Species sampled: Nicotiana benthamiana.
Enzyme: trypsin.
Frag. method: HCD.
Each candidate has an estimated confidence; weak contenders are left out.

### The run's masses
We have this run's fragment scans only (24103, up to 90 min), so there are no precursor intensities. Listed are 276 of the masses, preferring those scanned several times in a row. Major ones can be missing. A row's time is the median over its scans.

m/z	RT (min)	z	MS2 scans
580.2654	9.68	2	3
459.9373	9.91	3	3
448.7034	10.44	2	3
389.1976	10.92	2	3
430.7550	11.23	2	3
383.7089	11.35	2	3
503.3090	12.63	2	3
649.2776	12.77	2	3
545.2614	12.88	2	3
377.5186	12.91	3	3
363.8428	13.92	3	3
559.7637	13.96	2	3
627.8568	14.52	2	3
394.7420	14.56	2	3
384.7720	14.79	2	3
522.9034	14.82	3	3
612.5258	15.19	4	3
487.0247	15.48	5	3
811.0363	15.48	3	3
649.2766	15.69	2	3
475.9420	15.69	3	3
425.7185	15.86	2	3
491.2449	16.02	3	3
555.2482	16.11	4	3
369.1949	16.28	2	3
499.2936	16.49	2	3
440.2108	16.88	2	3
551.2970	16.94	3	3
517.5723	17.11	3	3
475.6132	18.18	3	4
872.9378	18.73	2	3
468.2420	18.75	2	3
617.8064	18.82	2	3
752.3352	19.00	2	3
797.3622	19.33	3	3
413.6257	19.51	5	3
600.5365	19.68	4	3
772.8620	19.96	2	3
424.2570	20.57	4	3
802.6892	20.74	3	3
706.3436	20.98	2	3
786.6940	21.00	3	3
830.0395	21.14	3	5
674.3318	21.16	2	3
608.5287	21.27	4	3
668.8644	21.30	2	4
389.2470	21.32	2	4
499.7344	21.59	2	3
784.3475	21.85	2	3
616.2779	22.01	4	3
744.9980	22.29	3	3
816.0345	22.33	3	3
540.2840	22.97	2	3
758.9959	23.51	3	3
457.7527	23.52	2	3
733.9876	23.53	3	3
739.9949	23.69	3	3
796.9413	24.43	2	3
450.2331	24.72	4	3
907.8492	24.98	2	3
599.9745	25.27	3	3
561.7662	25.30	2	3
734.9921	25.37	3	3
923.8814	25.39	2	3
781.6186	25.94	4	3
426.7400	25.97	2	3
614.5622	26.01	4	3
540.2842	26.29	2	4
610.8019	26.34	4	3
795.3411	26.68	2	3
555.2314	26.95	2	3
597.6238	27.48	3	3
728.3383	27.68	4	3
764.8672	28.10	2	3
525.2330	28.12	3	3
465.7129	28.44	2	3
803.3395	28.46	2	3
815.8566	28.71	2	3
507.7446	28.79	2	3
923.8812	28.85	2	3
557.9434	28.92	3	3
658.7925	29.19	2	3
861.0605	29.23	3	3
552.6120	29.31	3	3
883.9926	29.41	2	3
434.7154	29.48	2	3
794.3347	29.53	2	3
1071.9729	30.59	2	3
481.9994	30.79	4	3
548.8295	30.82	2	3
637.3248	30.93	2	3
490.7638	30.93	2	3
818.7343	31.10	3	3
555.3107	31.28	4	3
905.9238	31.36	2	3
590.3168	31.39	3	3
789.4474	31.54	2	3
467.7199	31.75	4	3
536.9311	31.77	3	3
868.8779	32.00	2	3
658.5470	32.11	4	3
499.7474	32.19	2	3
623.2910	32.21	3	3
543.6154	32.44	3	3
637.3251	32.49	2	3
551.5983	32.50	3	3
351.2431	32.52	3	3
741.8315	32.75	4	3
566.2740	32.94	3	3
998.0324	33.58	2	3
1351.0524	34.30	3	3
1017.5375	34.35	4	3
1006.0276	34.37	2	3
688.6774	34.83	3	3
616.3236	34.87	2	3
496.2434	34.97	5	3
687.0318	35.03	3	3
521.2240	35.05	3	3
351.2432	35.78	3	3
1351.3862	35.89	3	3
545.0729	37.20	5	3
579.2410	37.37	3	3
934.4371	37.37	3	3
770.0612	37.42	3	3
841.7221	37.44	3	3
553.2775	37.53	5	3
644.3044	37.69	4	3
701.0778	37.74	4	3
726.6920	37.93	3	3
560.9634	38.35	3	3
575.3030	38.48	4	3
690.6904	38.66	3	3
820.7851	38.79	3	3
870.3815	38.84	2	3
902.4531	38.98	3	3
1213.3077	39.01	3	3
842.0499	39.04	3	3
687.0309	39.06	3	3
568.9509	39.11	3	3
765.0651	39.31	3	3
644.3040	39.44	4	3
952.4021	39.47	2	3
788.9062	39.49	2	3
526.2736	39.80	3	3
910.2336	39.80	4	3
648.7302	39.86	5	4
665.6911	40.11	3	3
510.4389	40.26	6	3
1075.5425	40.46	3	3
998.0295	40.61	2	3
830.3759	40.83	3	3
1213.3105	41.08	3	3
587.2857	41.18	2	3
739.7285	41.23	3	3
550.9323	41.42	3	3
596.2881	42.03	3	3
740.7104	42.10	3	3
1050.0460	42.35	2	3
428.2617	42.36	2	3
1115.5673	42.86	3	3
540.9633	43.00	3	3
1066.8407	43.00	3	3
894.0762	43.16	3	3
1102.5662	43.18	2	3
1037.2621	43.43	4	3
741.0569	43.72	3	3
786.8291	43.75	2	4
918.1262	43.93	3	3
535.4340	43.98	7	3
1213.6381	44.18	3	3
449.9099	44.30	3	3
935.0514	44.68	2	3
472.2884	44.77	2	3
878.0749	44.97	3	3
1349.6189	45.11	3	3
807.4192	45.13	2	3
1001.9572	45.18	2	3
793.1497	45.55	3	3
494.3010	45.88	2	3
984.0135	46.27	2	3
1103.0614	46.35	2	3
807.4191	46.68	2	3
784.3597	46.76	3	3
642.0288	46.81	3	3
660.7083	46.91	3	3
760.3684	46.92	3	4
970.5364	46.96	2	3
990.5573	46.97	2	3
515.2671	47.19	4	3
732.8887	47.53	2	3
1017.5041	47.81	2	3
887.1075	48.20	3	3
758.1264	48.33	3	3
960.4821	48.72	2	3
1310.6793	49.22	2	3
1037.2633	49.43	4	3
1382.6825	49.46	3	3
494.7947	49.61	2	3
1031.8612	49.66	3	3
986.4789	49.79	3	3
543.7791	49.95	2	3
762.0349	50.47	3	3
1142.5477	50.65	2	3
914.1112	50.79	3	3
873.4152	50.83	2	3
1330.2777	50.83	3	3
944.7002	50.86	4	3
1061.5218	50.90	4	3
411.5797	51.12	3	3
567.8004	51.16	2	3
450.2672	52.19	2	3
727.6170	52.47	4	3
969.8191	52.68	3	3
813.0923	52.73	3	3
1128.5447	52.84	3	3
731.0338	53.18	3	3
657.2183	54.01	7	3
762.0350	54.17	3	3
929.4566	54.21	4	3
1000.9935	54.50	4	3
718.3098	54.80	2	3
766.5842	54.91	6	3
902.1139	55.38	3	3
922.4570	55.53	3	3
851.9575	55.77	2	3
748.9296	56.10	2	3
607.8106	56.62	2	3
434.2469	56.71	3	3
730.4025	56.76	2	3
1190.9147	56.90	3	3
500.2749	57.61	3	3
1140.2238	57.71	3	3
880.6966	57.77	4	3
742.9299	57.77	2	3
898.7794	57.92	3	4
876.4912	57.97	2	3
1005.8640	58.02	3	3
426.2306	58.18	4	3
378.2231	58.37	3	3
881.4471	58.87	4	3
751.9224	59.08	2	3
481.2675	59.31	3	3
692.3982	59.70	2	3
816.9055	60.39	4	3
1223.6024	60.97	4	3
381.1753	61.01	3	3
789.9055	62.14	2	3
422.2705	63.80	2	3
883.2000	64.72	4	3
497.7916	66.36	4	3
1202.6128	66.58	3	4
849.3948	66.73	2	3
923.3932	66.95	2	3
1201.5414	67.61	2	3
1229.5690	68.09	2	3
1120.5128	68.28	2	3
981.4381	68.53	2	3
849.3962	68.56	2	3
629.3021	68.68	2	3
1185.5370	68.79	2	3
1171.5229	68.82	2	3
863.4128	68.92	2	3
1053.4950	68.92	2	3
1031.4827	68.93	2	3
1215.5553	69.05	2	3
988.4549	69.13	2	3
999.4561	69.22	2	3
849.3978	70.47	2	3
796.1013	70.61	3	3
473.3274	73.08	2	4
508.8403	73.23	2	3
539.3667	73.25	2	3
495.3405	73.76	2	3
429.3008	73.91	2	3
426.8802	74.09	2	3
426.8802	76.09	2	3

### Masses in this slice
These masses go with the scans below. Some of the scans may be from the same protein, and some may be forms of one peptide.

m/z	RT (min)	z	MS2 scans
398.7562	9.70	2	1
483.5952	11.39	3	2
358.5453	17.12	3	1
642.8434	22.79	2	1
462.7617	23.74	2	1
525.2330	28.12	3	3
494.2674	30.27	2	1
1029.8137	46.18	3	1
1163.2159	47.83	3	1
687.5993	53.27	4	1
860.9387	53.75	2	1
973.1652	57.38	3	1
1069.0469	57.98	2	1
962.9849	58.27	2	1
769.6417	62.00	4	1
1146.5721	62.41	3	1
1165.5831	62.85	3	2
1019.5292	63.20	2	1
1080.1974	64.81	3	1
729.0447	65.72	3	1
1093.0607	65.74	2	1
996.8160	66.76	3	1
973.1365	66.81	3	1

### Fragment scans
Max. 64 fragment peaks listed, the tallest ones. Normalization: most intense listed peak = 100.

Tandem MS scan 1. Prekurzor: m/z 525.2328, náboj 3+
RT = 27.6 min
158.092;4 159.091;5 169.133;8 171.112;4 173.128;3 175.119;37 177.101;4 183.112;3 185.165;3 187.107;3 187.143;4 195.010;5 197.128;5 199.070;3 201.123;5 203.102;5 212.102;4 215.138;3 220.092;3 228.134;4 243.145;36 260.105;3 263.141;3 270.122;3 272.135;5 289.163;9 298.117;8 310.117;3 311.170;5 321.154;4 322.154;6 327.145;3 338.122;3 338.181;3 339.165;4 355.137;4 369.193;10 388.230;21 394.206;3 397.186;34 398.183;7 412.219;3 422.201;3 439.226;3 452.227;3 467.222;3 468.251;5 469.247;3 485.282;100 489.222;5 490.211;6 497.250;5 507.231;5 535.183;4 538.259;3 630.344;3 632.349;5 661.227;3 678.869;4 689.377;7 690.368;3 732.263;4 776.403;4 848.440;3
Potential peptides: no reliable match

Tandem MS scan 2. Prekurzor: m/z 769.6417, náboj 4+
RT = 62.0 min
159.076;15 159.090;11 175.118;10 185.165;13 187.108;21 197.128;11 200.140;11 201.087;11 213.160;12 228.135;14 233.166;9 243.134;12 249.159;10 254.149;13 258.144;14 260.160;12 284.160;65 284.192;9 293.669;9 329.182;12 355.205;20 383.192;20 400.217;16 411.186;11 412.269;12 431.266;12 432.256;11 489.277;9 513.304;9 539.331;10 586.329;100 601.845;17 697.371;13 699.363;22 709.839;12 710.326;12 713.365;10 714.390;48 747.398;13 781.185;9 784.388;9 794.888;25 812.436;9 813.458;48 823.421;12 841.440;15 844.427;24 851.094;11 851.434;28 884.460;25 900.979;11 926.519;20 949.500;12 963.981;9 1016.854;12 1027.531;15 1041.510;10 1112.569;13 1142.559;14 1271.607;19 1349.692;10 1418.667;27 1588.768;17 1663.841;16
Potential peptides:
1. SAVAALQEAAEAYLVGLFEDTNLC(cam)AIHAK, 99%
Marked peaks:
m/z 355.205: y3
m/z 539.331: y5
m/z 699.363: y6
m/z 812.436: y7
m/z 1027.531: y9
m/z 1142.559: y10
m/z 1271.607: y11
m/z 1418.667: y12
m/z 709.839: y12^2
m/z 1588.768: y14
m/z 794.888: y14^2
m/z 844.427: y15^2
m/z 900.979: y16^2
m/z 159.076: b2
m/z 258.144: b3
m/z 329.182: b4
m/z 400.217: b5
m/z 513.304: b6
m/z 841.440: b9
m/z 1041.510: b11
m/z 1112.569: b12
m/z 200.140: y2-18
m/z 823.421: b9-18

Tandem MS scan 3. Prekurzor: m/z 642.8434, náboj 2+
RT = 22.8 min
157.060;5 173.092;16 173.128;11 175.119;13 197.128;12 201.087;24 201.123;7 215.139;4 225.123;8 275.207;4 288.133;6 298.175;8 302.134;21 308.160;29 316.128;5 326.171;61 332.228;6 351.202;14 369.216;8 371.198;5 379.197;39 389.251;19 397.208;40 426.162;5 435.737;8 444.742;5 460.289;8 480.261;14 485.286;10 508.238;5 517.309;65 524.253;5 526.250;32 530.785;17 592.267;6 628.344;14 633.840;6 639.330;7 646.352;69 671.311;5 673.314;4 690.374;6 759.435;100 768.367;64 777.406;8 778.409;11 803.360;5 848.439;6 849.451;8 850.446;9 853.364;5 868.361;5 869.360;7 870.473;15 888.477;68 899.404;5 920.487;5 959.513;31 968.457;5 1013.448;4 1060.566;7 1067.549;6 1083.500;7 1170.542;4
Potential peptides:
1. (pyro)-QLTAELEGAGGKK, 99%
Marked peaks:
m/z 275.207: y2
m/z 332.228: y3
m/z 389.251: y4
m/z 460.289: y5
m/z 517.309: y6
m/z 646.352: y7
m/z 759.435: y8
m/z 888.477: y9
m/z 444.742: y9^2
m/z 959.513: y10
m/z 480.261: y10^2
m/z 1060.566: y11
m/z 530.785: y11^2
m/z 225.123: b2
m/z 326.171: b3
m/z 397.208: b4
m/z 526.250: b5
m/z 639.330: b6
m/z 628.344: y7-18
m/z 870.473: y9-18
m/z 435.737: y9-18^2
m/z 308.160: b3-18
m/z 379.197: b4-18
m/z 508.238: b5-18
m/z 197.128: a2
m/z 298.175: a3
m/z 369.216: a4
m/z 633.840: p-18^2
m/z 173.092: internal TA
m/z 201.087: internal AE
m/z 215.139: internal LT
m/z 302.134: internal TAE

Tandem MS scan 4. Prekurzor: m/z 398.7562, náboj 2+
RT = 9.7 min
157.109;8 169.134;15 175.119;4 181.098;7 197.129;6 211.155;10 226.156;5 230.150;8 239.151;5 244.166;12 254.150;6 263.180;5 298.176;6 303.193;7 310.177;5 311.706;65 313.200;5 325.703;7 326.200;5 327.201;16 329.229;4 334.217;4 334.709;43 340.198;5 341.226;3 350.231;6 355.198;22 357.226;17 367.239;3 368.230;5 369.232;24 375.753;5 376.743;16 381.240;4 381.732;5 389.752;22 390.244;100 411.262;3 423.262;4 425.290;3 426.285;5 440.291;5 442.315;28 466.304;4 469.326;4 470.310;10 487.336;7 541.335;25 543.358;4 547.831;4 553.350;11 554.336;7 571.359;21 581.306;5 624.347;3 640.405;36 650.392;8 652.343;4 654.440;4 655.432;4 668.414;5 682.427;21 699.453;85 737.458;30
Potential peptides:
1. VRPLSPK, 45%
2. none of these, 55%
Marked peaks:
m/z 244.166: y2
m/z 541.335: y5
m/z 553.350: b5
m/z 650.392: b6
m/z 325.703: b6^2
m/z 226.156: y2-18
m/z 239.151: b2-17
m/z 389.752: p-18^2
m/z 390.244: p-17^2
m/z 298.176: internal PLS

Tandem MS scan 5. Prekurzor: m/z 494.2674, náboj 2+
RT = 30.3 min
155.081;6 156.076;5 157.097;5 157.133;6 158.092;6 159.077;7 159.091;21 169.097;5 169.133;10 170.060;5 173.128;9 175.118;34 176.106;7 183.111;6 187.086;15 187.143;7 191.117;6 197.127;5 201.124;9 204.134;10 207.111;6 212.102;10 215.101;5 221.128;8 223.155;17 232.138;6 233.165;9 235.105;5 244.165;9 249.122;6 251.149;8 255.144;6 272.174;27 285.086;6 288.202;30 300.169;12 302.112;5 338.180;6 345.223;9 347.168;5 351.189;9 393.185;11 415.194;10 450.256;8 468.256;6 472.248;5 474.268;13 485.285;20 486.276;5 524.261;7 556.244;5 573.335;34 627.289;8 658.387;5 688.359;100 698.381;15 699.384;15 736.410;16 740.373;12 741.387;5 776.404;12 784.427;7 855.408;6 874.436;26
Potential peptides:
1. LWDVELGR, 99%
Marked peaks:
m/z 175.118: y1
m/z 232.138: y2
m/z 345.223: y3
m/z 474.268: y4
m/z 573.335: y5
m/z 688.359: y6
m/z 874.436: y7
m/z 300.169: b2
m/z 415.194: b3
m/z 158.092: y1-17
m/z 272.174: a2
m/z 215.101: internal DV
m/z 302.112: internal WD
m/z 159.091: W immonium

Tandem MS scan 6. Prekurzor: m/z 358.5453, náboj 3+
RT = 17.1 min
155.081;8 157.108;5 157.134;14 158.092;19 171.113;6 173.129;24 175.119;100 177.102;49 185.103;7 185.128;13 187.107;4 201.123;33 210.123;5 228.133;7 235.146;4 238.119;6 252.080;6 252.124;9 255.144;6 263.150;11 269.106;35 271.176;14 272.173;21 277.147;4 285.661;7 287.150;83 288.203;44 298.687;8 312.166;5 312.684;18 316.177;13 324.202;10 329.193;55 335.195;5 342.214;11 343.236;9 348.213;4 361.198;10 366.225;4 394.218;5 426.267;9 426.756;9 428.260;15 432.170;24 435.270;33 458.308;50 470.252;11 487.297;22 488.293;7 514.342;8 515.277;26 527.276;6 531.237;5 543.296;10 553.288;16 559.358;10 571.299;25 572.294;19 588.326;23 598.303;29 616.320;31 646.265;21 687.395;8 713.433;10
Potential peptides:
1. (cam)-FRPGTVALR, 90%
Marked peaks:
m/z 175.119: y1
m/z 288.203: y2
m/z 458.308: y4
m/z 559.358: y5
m/z 713.433: y7
m/z 435.270: y8^2
m/z 361.198: b2
m/z 515.277: b4
m/z 616.320: b5
m/z 157.108: y1-18
m/z 158.092: y1-17
m/z 271.176: y2-17
m/z 342.214: y3-17
m/z 348.213: y7-18^2
m/z 426.267: y8-18^2
m/z 426.756: y8-17^2
m/z 177.102: a1
m/z 588.326: a5
m/z 155.081: internal PG
m/z 157.134: internal AL-28
m/z 171.113: internal VA
m/z 173.129: internal TV-28
m/z 185.128: internal AL
m/z 201.123: internal TV

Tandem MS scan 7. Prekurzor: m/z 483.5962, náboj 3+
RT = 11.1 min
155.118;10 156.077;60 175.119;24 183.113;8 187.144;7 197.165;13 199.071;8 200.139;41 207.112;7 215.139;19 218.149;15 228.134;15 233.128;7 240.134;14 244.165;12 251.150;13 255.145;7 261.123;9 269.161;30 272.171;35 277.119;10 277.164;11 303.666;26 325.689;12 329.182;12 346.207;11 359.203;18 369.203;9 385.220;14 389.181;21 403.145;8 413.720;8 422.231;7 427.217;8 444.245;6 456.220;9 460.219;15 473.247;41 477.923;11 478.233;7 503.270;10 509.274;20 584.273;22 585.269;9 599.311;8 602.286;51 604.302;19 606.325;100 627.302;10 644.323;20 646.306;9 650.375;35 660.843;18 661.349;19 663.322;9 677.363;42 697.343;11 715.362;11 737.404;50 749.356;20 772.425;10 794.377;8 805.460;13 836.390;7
Potential peptides:
1. KLSDAEKAPYQAK, 99%
Marked peaks:
m/z 218.149: y2
m/z 346.207: y3
m/z 509.274: y4
m/z 255.145: y4^2
m/z 606.325: y5
m/z 303.666: y5^2
m/z 677.363: y6
m/z 805.460: y7
m/z 503.270: y9^2
m/z 604.302: y11^2
m/z 660.843: y12^2
m/z 444.245: b4
m/z 644.323: b6
m/z 772.425: b7
m/z 422.231: b8^2
m/z 200.139: y2-18
m/z 329.182: y3-17
m/z 427.217: b4-17
m/z 627.302: b6-17
m/z 413.720: b8-17^2
m/z 477.923: p-17^3
m/z 389.181: internal PYQ
m/z 403.145: internal SDAE
m/z 460.219: internal APYQ
m/z 661.349: y12^2 13C

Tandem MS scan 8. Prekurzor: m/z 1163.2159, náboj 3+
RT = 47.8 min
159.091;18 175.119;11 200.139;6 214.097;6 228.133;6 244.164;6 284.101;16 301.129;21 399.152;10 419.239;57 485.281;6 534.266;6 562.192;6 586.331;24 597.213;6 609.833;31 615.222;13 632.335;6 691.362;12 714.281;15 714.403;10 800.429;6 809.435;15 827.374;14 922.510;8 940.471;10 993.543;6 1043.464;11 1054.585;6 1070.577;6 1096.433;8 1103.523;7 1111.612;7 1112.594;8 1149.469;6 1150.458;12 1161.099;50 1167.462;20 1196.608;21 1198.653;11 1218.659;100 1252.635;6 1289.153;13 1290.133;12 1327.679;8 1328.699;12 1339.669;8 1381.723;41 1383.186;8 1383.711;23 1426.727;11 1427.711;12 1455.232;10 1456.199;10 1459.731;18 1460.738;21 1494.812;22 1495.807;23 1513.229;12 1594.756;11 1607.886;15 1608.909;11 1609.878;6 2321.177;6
Potential peptides:
1. WNYDGSSTGQAPGEDSEVILYPQAIFKDPFR, 99%
Marked peaks:
m/z 175.119: y1
m/z 419.239: y3
m/z 534.266: y4
m/z 809.435: y6
m/z 922.510: y7
m/z 993.543: y8
m/z 1218.659: y10
m/z 609.833: y10^2
m/z 1381.723: y11
m/z 691.362: y11^2
m/z 1494.812: y12
m/z 1607.886: y13
m/z 2321.177: y20
m/z 1161.099: y20^2
m/z 1196.608: y21^2
m/z 1289.153: y23^2
m/z 1339.669: y24^2
m/z 1383.186: y25^2
m/z 1426.727: y26^2
m/z 1455.232: y27^2
m/z 301.129: b2
m/z 1096.433: b10
m/z 1167.462: b11
m/z 284.101: b2-17
m/z 562.192: b4-17
m/z 1149.469: b11-18
m/z 1150.458: b11-17
m/z 399.152: internal PGED
m/z 615.222: internal PGEDSE
m/z 159.091: W immonium
m/z 1495.807: y12 13C

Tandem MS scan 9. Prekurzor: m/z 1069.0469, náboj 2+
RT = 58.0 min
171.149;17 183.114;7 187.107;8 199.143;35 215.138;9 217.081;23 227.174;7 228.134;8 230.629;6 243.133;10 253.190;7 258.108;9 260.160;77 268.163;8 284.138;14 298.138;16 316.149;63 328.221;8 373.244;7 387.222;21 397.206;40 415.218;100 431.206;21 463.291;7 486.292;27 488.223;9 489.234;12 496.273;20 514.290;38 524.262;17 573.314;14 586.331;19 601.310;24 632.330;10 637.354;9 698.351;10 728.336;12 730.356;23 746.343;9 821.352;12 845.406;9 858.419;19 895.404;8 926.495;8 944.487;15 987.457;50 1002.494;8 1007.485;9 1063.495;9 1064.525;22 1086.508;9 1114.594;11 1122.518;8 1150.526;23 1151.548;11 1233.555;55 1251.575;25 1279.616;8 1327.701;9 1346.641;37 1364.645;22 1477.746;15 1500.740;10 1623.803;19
Potential peptides:
1. VVSEVPWFGIEQEYTLLQ, 90%
Marked peaks:
m/z 260.160: y2
m/z 373.244: y3
m/z 637.354: y5
m/z 1623.803: y13
m/z 199.143: b2
m/z 415.218: b4
m/z 514.290: b5
m/z 944.487: b8
m/z 1114.594: b10
m/z 1500.740: b13
m/z 243.133: y2-17
m/z 268.163: b3-18
m/z 397.206: b4-18
m/z 496.273: b5-18
m/z 171.149: a2
m/z 387.222: a4
m/z 486.292: a5
m/z 298.138: internal VSE-18
m/z 316.149: internal VSE
m/z 328.221: internal TLL
m/z 431.206: internal PWF
m/z 601.310: internal PWFGI
m/z 730.356: internal PWFGIE

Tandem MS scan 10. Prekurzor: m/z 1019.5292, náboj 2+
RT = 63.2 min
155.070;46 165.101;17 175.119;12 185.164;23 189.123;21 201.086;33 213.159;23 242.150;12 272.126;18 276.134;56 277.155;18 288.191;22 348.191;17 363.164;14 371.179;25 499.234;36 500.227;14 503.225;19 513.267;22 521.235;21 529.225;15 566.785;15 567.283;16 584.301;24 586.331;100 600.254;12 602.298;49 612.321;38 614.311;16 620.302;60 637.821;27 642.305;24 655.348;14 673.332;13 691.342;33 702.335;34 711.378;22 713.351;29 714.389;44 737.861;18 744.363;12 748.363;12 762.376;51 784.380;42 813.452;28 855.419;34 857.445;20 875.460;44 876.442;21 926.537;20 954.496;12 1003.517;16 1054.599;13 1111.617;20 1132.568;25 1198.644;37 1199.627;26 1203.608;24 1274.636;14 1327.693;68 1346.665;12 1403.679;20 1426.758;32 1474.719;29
Potential peptides:
1. FQSSAVAALQEAAEAYLVGL, 99%
Marked peaks:
m/z 189.123: y2
m/z 288.191: y3
m/z 276.134: b2
m/z 363.164: b3
m/z 521.235: b5
m/z 620.302: b6
m/z 691.342: b7
m/z 762.376: b8
m/z 875.460: b9
m/z 1003.517: b10
m/z 1132.568: b11
m/z 1203.608: b12
m/z 1274.636: b13
m/z 1403.679: b14
m/z 1474.719: b15
m/z 503.225: b5-18
m/z 602.298: b6-18
m/z 673.332: b7-18
m/z 744.363: b8-18
m/z 857.445: b9-18
m/z 242.150: internal AVA
m/z 272.126: internal EAA
m/z 348.191: internal AYL

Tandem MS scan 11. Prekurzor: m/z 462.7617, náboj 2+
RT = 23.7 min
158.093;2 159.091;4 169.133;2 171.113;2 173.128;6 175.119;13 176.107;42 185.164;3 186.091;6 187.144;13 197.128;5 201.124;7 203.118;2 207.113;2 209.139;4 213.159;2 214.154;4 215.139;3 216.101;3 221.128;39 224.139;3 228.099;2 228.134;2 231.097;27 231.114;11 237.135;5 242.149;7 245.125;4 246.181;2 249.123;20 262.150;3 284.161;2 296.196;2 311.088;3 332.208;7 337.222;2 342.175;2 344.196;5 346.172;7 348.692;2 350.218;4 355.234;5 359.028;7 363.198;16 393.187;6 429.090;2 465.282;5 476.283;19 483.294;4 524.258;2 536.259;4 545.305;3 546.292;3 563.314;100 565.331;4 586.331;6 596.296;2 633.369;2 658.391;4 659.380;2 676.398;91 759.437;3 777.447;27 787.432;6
Potential peptides:
1. TFLTSLSR, 60%
2. none of these, 40%
Marked peaks:
m/z 175.119: y1
m/z 262.150: y2
m/z 563.314: y5
m/z 676.398: y6
m/z 249.123: b2
m/z 158.093: y1-17
m/z 245.125: y2-17
m/z 545.305: y5-18
m/z 546.292: y5-17
m/z 658.391: y6-18
m/z 231.114: b2-18
m/z 344.196: b3-18
m/z 221.128: a2
m/z 173.128: internal SL-28
m/z 187.144: internal LT-28
m/z 197.128: internal LT-18
m/z 201.124: internal SL
m/z 215.139: internal LT

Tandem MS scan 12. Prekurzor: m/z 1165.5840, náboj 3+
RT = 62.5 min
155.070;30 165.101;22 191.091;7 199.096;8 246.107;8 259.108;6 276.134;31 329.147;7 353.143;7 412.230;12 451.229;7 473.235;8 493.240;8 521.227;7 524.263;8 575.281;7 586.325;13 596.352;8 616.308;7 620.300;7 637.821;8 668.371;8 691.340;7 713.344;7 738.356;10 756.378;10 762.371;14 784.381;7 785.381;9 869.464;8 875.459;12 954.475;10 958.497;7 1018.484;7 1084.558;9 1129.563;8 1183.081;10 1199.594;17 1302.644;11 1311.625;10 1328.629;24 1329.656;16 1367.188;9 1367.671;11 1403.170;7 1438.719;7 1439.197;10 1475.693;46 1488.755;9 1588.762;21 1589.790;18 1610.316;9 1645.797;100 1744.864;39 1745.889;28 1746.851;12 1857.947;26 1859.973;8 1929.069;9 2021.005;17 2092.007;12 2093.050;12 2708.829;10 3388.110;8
Compared with scan 10, this peptide measures about 1456.69 Da heavier. Shared peaks include that scan's b2, b5, b6, b7, b8 and b9. Shifted by that mass: scan 10's y2 to 1645.797 (y14 here), y3 to 1744.864 (y15 here).
Potential peptides:
1. FQSSAVAALQEAAEAYLVGLFEDTNLC(cam)AIH(cam)AK, 70%
2. none of these, 30%
Marked peaks:
m/z 412.230: y3
m/z 596.352: y5
m/z 756.378: y6
m/z 869.464: y7
m/z 1084.558: y9
m/z 1199.594: y10
m/z 1328.629: y11
m/z 1475.693: y12
m/z 738.356: y12^2
m/z 1588.762: y13
m/z 1645.797: y14
m/z 1744.864: y15
m/z 1857.947: y16
m/z 2021.005: y17
m/z 1367.188: y24^2
m/z 1610.316: y30^2
m/z 276.134: b2
m/z 521.227: b5
m/z 620.300: b6
m/z 691.340: b7
m/z 762.371: b8
m/z 875.459: b9
m/z 1311.625: y11-17
m/z 259.108: b2-17
m/z 493.240: a5
m/z 246.107: internal SSA
m/z 329.147: internal QEA

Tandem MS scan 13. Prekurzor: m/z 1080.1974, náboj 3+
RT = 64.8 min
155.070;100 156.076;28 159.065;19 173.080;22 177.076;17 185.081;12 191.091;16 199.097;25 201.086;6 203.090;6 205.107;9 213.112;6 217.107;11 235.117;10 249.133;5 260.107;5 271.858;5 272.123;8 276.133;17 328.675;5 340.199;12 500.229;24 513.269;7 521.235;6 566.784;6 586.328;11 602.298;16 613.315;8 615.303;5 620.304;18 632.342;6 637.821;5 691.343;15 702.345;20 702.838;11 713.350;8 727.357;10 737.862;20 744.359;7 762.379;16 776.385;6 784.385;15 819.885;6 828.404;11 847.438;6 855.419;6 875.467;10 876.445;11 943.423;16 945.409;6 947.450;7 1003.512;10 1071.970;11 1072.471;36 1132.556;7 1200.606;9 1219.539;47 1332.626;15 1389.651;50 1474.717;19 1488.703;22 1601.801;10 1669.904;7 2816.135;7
Relative to scan 10, the neutral mass is about 1200.53 Da heavier. Shared peaks include that scan's b5, b6, b7, b8, b9, b10, b11 and b15. Shifted by that mass: scan 10's y2 to 1389.651 (y12 here), y3 to 1488.703 (y13 here).
Potential peptides:
1. FQSSAVAALQEAAEAYLVGLFEDTNLC(cam)AIH, 99%
Marked peaks:
m/z 156.076: y1
m/z 340.199: y3
m/z 500.229: y4
m/z 613.315: y5
m/z 727.357: y6
m/z 828.404: y7
m/z 943.423: y8
m/z 1072.471: y9
m/z 1219.539: y10
m/z 1332.626: y11
m/z 1389.651: y12
m/z 1488.703: y13
m/z 1601.801: y14
m/z 276.133: b2
m/z 521.235: b5
m/z 620.304: b6
m/z 691.343: b7
m/z 762.379: b8
m/z 875.467: b9
m/z 1003.512: b10
m/z 1132.556: b11
m/z 1474.717: b15
m/z 602.298: b6-18
m/z 744.359: b8-18
m/z 201.086: internal EA
m/z 272.123: internal EAA

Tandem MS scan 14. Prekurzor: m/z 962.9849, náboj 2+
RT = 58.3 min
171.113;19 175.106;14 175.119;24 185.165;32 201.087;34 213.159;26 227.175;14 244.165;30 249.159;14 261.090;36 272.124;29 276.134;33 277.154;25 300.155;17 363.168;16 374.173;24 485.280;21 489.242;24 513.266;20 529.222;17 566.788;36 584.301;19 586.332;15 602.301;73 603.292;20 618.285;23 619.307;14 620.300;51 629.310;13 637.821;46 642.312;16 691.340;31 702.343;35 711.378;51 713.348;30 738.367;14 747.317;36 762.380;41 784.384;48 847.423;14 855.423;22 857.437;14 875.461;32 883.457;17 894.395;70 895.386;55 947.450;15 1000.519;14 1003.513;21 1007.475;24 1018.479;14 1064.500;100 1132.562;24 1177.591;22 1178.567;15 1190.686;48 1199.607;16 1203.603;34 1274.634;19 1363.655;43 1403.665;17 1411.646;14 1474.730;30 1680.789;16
Relative to scan 10, this peptide measures about 113.09 Da lighter. Shared peaks include scan 10's b8, b9, b10, b11, b12, b13, b14 and b15. Moved by the same mass: that scan's y3 to 175.106 (y2 here).
Potential peptides:
1. FQSSAVAALQEAAEAYLVG, 99%
Marked peaks:
m/z 175.106: y2
m/z 276.134: b2
m/z 363.168: b3
m/z 620.300: b6
m/z 691.340: b7
m/z 762.380: b8
m/z 875.461: b9
m/z 1003.513: b10
m/z 1132.562: b11
m/z 1203.603: b12
m/z 1274.634: b13
m/z 1403.665: b14
m/z 1474.730: b15
m/z 602.301: b6-18
m/z 857.437: b9-18
m/z 272.124: internal EAA

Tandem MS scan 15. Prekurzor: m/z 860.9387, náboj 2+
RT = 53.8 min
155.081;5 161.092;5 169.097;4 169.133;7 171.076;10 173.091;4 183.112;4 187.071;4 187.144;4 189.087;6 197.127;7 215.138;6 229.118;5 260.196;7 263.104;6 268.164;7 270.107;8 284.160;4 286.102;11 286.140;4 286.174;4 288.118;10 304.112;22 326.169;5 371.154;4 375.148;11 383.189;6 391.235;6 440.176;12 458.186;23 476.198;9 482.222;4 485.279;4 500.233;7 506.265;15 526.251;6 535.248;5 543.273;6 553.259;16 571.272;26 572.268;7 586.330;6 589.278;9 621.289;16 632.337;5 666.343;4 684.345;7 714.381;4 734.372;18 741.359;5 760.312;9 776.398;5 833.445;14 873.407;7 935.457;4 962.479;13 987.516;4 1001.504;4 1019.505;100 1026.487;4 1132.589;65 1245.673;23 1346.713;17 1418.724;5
Potential peptides:
1. STDATLLGEVLDDMIK, 99%
Marked peaks:
m/z 260.196: y2
m/z 391.235: y3
m/z 506.265: y4
m/z 621.289: y5
m/z 734.372: y6
m/z 833.445: y7
m/z 962.479: y8
m/z 1019.505: y9
m/z 1132.589: y10
m/z 1245.673: y11
m/z 1346.713: y12
m/z 189.087: b2
m/z 304.112: b3
m/z 375.148: b4
m/z 476.198: b5
m/z 589.278: b6
m/z 987.516: b10
m/z 1001.504: y9-18
m/z 171.076: b2-18
m/z 286.102: b3-18
m/z 458.186: b5-18
m/z 571.272: b6-18
m/z 684.345: b7-18
m/z 161.092: a2
m/z 155.081: internal AT-18
m/z 173.091: internal AT
m/z 187.071: internal DA
m/z 187.144: internal TL-28
m/z 197.127: internal TL-18
m/z 215.138: internal TL
m/z 229.118: internal EV
m/z 268.164: internal ATL-18
m/z 270.107: internal TDA-18
m/z 286.140: internal GEV
m/z 286.174: internal ATL
m/z 288.118: internal TDA

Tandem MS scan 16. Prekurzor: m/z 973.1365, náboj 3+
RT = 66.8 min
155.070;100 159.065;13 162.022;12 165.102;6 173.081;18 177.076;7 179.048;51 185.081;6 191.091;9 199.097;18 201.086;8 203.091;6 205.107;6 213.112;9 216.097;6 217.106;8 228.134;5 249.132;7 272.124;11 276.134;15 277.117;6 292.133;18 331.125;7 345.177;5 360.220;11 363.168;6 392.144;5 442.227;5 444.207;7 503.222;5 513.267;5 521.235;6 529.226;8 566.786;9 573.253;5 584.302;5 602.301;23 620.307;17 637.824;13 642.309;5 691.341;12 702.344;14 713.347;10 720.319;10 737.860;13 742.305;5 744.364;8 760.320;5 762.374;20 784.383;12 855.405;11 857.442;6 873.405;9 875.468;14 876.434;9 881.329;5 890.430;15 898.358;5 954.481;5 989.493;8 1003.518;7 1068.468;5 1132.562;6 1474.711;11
Against scan 13, this peptide measures about 321.18 Da lighter. Shared peaks include that scan's b5, b6, b7, b8, b9, b10, b11 and b15. Shifted by that mass: that scan's y4 to 179.048 (y1 here), y5 to 292.133 (y2 here), y10 to 898.358 (y7 here), y12 to 1068.468 (y9 here).
Potential peptides:
1. FQSSAVAALQEAAEAYLVGLFEDTNLC(cam), 99%
Marked peaks:
m/z 179.048: y1
m/z 292.133: y2
m/z 898.358: y7
m/z 1068.468: y9
m/z 276.134: b2
m/z 363.168: b3
m/z 521.235: b5
m/z 620.307: b6
m/z 691.341: b7
m/z 762.374: b8
m/z 875.468: b9
m/z 1003.518: b10
m/z 1132.562: b11
m/z 1474.711: b15
m/z 881.329: y7-17
m/z 503.222: b5-18
m/z 744.364: b8-18
m/z 857.442: b9-18
m/z 272.124: internal EAA
m/z 331.125: internal DTN
m/z 345.177: internal SSAV
m/z 392.144: internal FED
m/z 442.227: internal ALQE
m/z 444.207: internal DTNL

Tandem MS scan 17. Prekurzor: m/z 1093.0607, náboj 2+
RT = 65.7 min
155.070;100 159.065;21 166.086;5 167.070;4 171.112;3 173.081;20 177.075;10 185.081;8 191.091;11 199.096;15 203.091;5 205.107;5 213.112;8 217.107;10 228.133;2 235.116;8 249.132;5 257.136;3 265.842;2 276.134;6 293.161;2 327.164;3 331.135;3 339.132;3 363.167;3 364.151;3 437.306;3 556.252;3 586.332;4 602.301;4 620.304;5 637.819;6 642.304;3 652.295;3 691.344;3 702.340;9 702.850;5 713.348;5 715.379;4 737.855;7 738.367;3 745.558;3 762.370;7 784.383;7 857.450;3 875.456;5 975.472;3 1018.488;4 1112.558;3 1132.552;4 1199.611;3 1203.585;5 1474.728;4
Against scan 10, the neutral mass is about 147.06 Da heavier. The peaks in common include that scan's b3, b6, b7, b8, b9, b11, b12 and b15.
Potential peptides:
1. FQSSAVAALQEAAEAYLVGLF, 90%
Marked peaks:
m/z 166.086: y1
m/z 276.134: b2
m/z 363.167: b3
m/z 620.304: b6
m/z 691.344: b7
m/z 762.370: b8
m/z 875.456: b9
m/z 1132.552: b11
m/z 1203.585: b12
m/z 1474.728: b15
m/z 602.301: b6-18
m/z 857.450: b9-18

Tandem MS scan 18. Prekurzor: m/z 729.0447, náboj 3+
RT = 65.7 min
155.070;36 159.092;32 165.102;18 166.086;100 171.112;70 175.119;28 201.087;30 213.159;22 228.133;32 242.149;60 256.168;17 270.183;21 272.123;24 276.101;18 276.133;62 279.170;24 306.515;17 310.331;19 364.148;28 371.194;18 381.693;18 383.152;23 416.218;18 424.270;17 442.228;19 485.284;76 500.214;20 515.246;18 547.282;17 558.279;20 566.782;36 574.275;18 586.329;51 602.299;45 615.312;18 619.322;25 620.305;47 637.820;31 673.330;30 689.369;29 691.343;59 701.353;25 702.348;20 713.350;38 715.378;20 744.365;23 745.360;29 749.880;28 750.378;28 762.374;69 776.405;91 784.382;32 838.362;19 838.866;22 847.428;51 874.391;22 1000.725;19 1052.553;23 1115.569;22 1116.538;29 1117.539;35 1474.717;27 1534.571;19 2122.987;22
The same neutral mass as scan 17, at another charge and at about the same time. Recurring here: scan 17's b2, b6, b7, b8, b15 and y1.
Potential peptides:
1. FQSSAVAALQEAAEAYLVGLF, 90%
Marked peaks:
m/z 166.086: y1
m/z 279.170: y2
m/z 276.133: b2
m/z 620.305: b6
m/z 691.343: b7
m/z 762.374: b8
m/z 1474.717: b15
m/z 602.299: b6-18
m/z 673.330: b7-18
m/z 744.365: b8-18
m/z 745.360: b8-17
m/z 242.149: internal AVA
m/z 270.183: internal LVG
m/z 272.123: internal EAA
m/z 364.148: internal EAY
m/z 371.194: internal LQE
m/z 442.228: internal ALQE

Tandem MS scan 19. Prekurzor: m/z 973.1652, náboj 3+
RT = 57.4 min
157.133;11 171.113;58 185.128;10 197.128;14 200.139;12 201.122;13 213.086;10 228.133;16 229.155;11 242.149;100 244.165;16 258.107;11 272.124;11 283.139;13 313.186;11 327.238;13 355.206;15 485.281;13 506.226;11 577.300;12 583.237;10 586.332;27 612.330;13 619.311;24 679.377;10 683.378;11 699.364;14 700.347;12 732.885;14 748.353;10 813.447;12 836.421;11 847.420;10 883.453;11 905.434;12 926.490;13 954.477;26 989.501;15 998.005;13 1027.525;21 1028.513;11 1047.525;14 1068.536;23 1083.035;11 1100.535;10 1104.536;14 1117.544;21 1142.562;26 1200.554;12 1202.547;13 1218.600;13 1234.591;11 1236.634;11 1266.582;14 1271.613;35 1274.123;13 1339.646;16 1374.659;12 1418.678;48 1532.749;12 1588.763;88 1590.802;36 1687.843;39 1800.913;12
Against scan 2, this peptide measures about 158.06 Da lighter. Recurring here: scan 2's y3, y6, y9, y10, y11, y12 and y14. Moved by the same mass: that scan's b4 to 171.113 (b2 here), b5 to 242.149 (b3 here), b9 to 683.378 (b7 here), b11 to 883.453 (b9 here).
Potential peptides:
1. VAALQEAAEAYLVGLFEDTNLC(cam)AIHAK, 99%
Marked peaks:
m/z 355.206: y3
m/z 699.364: y6
m/z 926.490: y8
m/z 1027.525: y9
m/z 1142.562: y10
m/z 1271.613: y11
m/z 1418.678: y12
m/z 1588.763: y14
m/z 1687.843: y15
m/z 1800.913: y16
m/z 171.113: b2
m/z 242.149: b3
m/z 612.330: b6
m/z 683.378: b7
m/z 883.453: b9
m/z 954.477: b10
m/z 1117.544: b11
m/z 200.139: y2-18
m/z 201.122: y2-17
m/z 1100.535: b11-17
m/z 157.133: internal AL-28
m/z 185.128: internal AL
m/z 228.133: internal NL
m/z 258.107: internal QE
m/z 272.124: internal EAA
m/z 313.186: internal ALQ

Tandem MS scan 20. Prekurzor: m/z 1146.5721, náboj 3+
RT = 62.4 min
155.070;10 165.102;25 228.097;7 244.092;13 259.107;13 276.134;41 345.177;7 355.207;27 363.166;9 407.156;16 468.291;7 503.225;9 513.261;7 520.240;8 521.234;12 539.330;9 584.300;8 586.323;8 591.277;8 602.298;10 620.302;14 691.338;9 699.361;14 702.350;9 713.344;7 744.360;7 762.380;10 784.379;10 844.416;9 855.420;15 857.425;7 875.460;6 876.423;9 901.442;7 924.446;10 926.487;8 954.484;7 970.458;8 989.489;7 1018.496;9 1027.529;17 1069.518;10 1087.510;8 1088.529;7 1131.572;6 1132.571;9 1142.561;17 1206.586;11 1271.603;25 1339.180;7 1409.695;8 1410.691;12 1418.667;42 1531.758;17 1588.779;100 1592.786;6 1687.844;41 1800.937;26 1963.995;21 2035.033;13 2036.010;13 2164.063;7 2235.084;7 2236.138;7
Compared with scan 13, the neutral mass is about 199.12 Da heavier. Shared peaks include scan 13's b2, b5, b6, b7, b8, b9 and b11. Shifted by that mass: that scan's y1 to 355.207 (y3 here), y3 to 539.330 (y5 here), y4 to 699.361 (y6 here), y6 to 926.487 (y8 here), y7 to 1027.529 (y9 here).
Potential peptides:
1. FQSSAVAALQEAAEAYLVGLFEDTNLC(cam)AIHAK, 99%
Marked peaks:
m/z 355.207: y3
m/z 468.291: y4
m/z 539.330: y5
m/z 699.361: y6
m/z 926.487: y8
m/z 1027.529: y9
m/z 1142.561: y10
m/z 1271.603: y11
m/z 1418.667: y12
m/z 1531.758: y13
m/z 1588.779: y14
m/z 1687.844: y15
m/z 844.416: y15^2
m/z 1800.937: y16
m/z 1963.995: y17
m/z 2035.033: y18
m/z 2164.063: y19
m/z 2235.084: y20
m/z 1409.695: y26^2
m/z 276.134: b2
m/z 363.166: b3
m/z 521.234: b5
m/z 620.302: b6
m/z 691.338: b7
m/z 762.380: b8
m/z 875.460: b9
m/z 1132.571: b11
m/z 259.107: b2-17
m/z 503.225: b5-18
m/z 602.298: b6-18
m/z 744.360: b8-18
m/z 345.177: internal SSAV

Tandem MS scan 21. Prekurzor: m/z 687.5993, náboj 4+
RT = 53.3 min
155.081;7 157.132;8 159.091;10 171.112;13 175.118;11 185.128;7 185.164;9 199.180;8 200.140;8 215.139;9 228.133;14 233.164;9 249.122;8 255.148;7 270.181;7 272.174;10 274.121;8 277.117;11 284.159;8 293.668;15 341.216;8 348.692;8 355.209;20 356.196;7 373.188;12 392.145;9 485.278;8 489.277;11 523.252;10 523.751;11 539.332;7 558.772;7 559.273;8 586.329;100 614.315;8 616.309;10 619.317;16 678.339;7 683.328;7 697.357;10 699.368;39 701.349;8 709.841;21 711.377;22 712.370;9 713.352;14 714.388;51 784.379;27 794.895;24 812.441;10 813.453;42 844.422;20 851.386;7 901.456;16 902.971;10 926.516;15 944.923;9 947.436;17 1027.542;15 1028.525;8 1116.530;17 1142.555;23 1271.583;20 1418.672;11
Relative to scan 19, the neutral mass is about 170.11 Da lighter. Shared peaks include that scan's y3, y6, y9, y10 and y12. Shifted by that mass: that scan's b9 to 713.352 (b7 here), b10 to 784.379 (b8 here), b11 to 947.436 (b9 here).
Potential peptides:
1. ALQEAAEAYLVGLFEDTNLC(cam)AIHAK, 99%
Marked peaks:
m/z 355.209: y3
m/z 539.332: y5
m/z 699.368: y6
m/z 812.441: y7
m/z 1027.542: y9
m/z 1142.555: y10
m/z 1271.583: y11
m/z 1418.672: y12
m/z 709.841: y12^2
m/z 794.895: y14^2
m/z 844.422: y15^2
m/z 185.128: b2
m/z 713.352: b7
m/z 784.379: b8
m/z 947.436: b9
m/z 200.140: y2-18
m/z 157.132: a2
m/z 683.328: p-17^4
m/z 270.181: internal LVG
m/z 392.145: internal FED

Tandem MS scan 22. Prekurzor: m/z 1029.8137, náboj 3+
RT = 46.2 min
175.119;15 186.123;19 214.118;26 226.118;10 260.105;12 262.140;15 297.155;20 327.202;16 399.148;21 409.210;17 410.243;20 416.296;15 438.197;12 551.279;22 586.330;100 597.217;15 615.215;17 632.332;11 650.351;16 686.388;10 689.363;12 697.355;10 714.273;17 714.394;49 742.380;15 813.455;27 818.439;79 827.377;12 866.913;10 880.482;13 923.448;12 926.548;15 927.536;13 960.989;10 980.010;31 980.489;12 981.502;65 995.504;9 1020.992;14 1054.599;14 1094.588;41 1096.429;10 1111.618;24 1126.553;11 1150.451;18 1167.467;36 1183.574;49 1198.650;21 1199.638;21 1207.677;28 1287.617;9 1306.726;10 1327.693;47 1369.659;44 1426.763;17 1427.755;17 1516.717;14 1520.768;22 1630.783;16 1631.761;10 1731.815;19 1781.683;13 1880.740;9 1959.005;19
Against scan 8, this peptide measures about 400.21 Da lighter. Recurring here: that scan's b10 and b11. Shifted by that mass, divided by the ion's charge: that scan's y10 to 818.439 (y7 here), y11 to 981.502 (y8 here), y12 to 1094.588 (y9 here), y13 to 1207.677 (y10 here), y20^2 to 960.989 (y17^2 here).
Potential peptides:
1. WNYDGSSTGQAPGEDSEVILYPQAIFKD, 90%
Marked peaks:
m/z 262.140: y2
m/z 409.210: y3
m/z 818.439: y7
m/z 981.502: y8
m/z 1094.588: y9
m/z 1207.677: y10
m/z 1306.726: y11
m/z 960.989: y17^2
m/z 1096.429: b10
m/z 1167.467: b11
m/z 1781.683: b17
m/z 1880.740: b18
m/z 1150.451: b11-17
m/z 226.118: internal APG
m/z 297.155: internal QAP
m/z 399.148: internal PGED

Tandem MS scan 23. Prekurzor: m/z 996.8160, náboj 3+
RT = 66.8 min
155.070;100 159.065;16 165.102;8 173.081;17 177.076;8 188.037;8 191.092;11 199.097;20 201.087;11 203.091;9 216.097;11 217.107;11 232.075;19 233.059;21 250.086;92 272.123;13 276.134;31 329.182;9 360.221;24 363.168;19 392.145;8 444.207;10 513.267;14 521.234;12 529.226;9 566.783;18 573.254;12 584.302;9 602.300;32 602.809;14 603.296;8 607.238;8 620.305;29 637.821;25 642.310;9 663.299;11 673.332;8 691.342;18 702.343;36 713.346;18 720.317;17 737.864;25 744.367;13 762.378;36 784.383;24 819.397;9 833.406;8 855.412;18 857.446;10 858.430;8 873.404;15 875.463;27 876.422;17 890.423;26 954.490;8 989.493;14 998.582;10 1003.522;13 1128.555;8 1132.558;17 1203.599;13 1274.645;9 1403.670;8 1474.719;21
Against scan 16, the neutral mass is about 71.04 Da heavier. Shared peaks include that scan's b5, b6, b7, b8, b9, b10, b11 and b15. Shifted by that mass: scan 16's y1 to 250.086 (y2 here).
Potential peptides:
1. FQSSAVAALQEAAEAYLVGLFEDTNLC(cam)A, 99%
Marked peaks:
m/z 250.086: y2
m/z 276.134: b2
m/z 363.168: b3
m/z 521.234: b5
m/z 620.305: b6
m/z 691.342: b7
m/z 762.378: b8
m/z 875.463: b9
m/z 1003.522: b10
m/z 1132.558: b11
m/z 1203.599: b12
m/z 1274.645: b13
m/z 1403.670: b14
m/z 1474.719: b15
m/z 232.075: y2-18
m/z 602.300: b6-18
m/z 673.332: b7-18
m/z 744.367: b8-18
m/z 857.446: b9-18
m/z 858.430: b9-17
m/z 272.123: internal EAA
m/z 329.182: internal TNL
m/z 392.145: internal FED
m/z 444.207: internal DTNL

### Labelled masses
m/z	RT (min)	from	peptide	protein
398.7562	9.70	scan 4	VRPLSPK (only a guess)	-
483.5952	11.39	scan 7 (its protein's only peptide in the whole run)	KLSDAEKAPYQAK	HMG1/2-like protein (A0A1U7YXR9) (rests on one peptide)
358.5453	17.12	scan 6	(cam)-FRPGTVALR	B34
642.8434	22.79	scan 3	(pyro)-QLTAELEGAGGKK	Carbonic anhydrase (A0A1U7YXZ6)
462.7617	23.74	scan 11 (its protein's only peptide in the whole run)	TFLTSLSR (uncertain)	BTB/POZ domain-containing protein At3g08570-like (A0A1U7WXJ5), if the peptide is right (rests on one peptide)
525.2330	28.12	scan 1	not assigned	-
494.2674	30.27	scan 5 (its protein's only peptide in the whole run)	LWDVELGR	F-box-like/WD repeat-containing protein TBL1XR1 isoform X1 (A0A1U7Y6C6) (rests on one peptide)
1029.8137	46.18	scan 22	WNYDGSSTGQAPGEDSEVILYPQAIFKD	Glutamine synthetase (A0A1S3XKM0)
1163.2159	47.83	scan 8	WNYDGSSTGQAPGEDSEVILYPQAIFKDPFR	Glutamine synthetase (A0A1S3XKM0)
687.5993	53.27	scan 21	ALQEAAEAYLVGLFEDTNLC(cam)AIHAK	B34 (or a close relative)
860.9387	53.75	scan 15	STDATLLGEVLDDMIK	a variant or close relative of beta-galactosidase (A0A1S3Z5S0)
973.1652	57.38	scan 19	VAALQEAAEAYLVGLFEDTNLC(cam)AIHAK	B34
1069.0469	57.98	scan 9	VVSEVPWFGIEQEYTLLQ	Glutamine synthetase (A0A1S3XKM0)
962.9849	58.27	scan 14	FQSSAVAALQEAAEAYLVG	B34
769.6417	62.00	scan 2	SAVAALQEAAEAYLVGLFEDTNLC(cam)AIHAK	B34
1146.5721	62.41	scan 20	FQSSAVAALQEAAEAYLVGLFEDTNLC(cam)AIHAK	B34
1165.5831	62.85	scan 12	FQSSAVAALQEAAEAYLVGLFEDTNLC(cam)AIH(cam)AK (uncertain)	B34, if the peptide is right
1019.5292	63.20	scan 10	FQSSAVAALQEAAEAYLVGL	B34
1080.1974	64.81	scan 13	FQSSAVAALQEAAEAYLVGLFEDTNLC(cam)AIH	B34
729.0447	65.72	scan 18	FQSSAVAALQEAAEAYLVGLF	B34
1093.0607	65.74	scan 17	FQSSAVAALQEAAEAYLVGLF	B34
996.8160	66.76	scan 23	FQSSAVAALQEAAEAYLVGLFEDTNLC(cam)A	B34
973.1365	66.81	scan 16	FQSSAVAALQEAAEAYLVGLFEDTNLC(cam)	B34

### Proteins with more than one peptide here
- Scans 2, 6, 10, 13, 14, 16, 17, 18, 19, 20, 21 and 23: 11 peptides of Histone H3.2 (B34, Q76MV0, Nicotiana tabacum). These scans cover residues 42-50 and 85-116 of its 136 residues. 1 of the peptides could also come from a close relative. Scan 12 may belong here too.
- Scans 8, 9 and 22: 3 peptides of Glutamine synthetase (LOC107766022, A0A1S3XKM0, Nicotiana tabacum). These scans cover residues 113-143 and 179-196 of its 432 residues.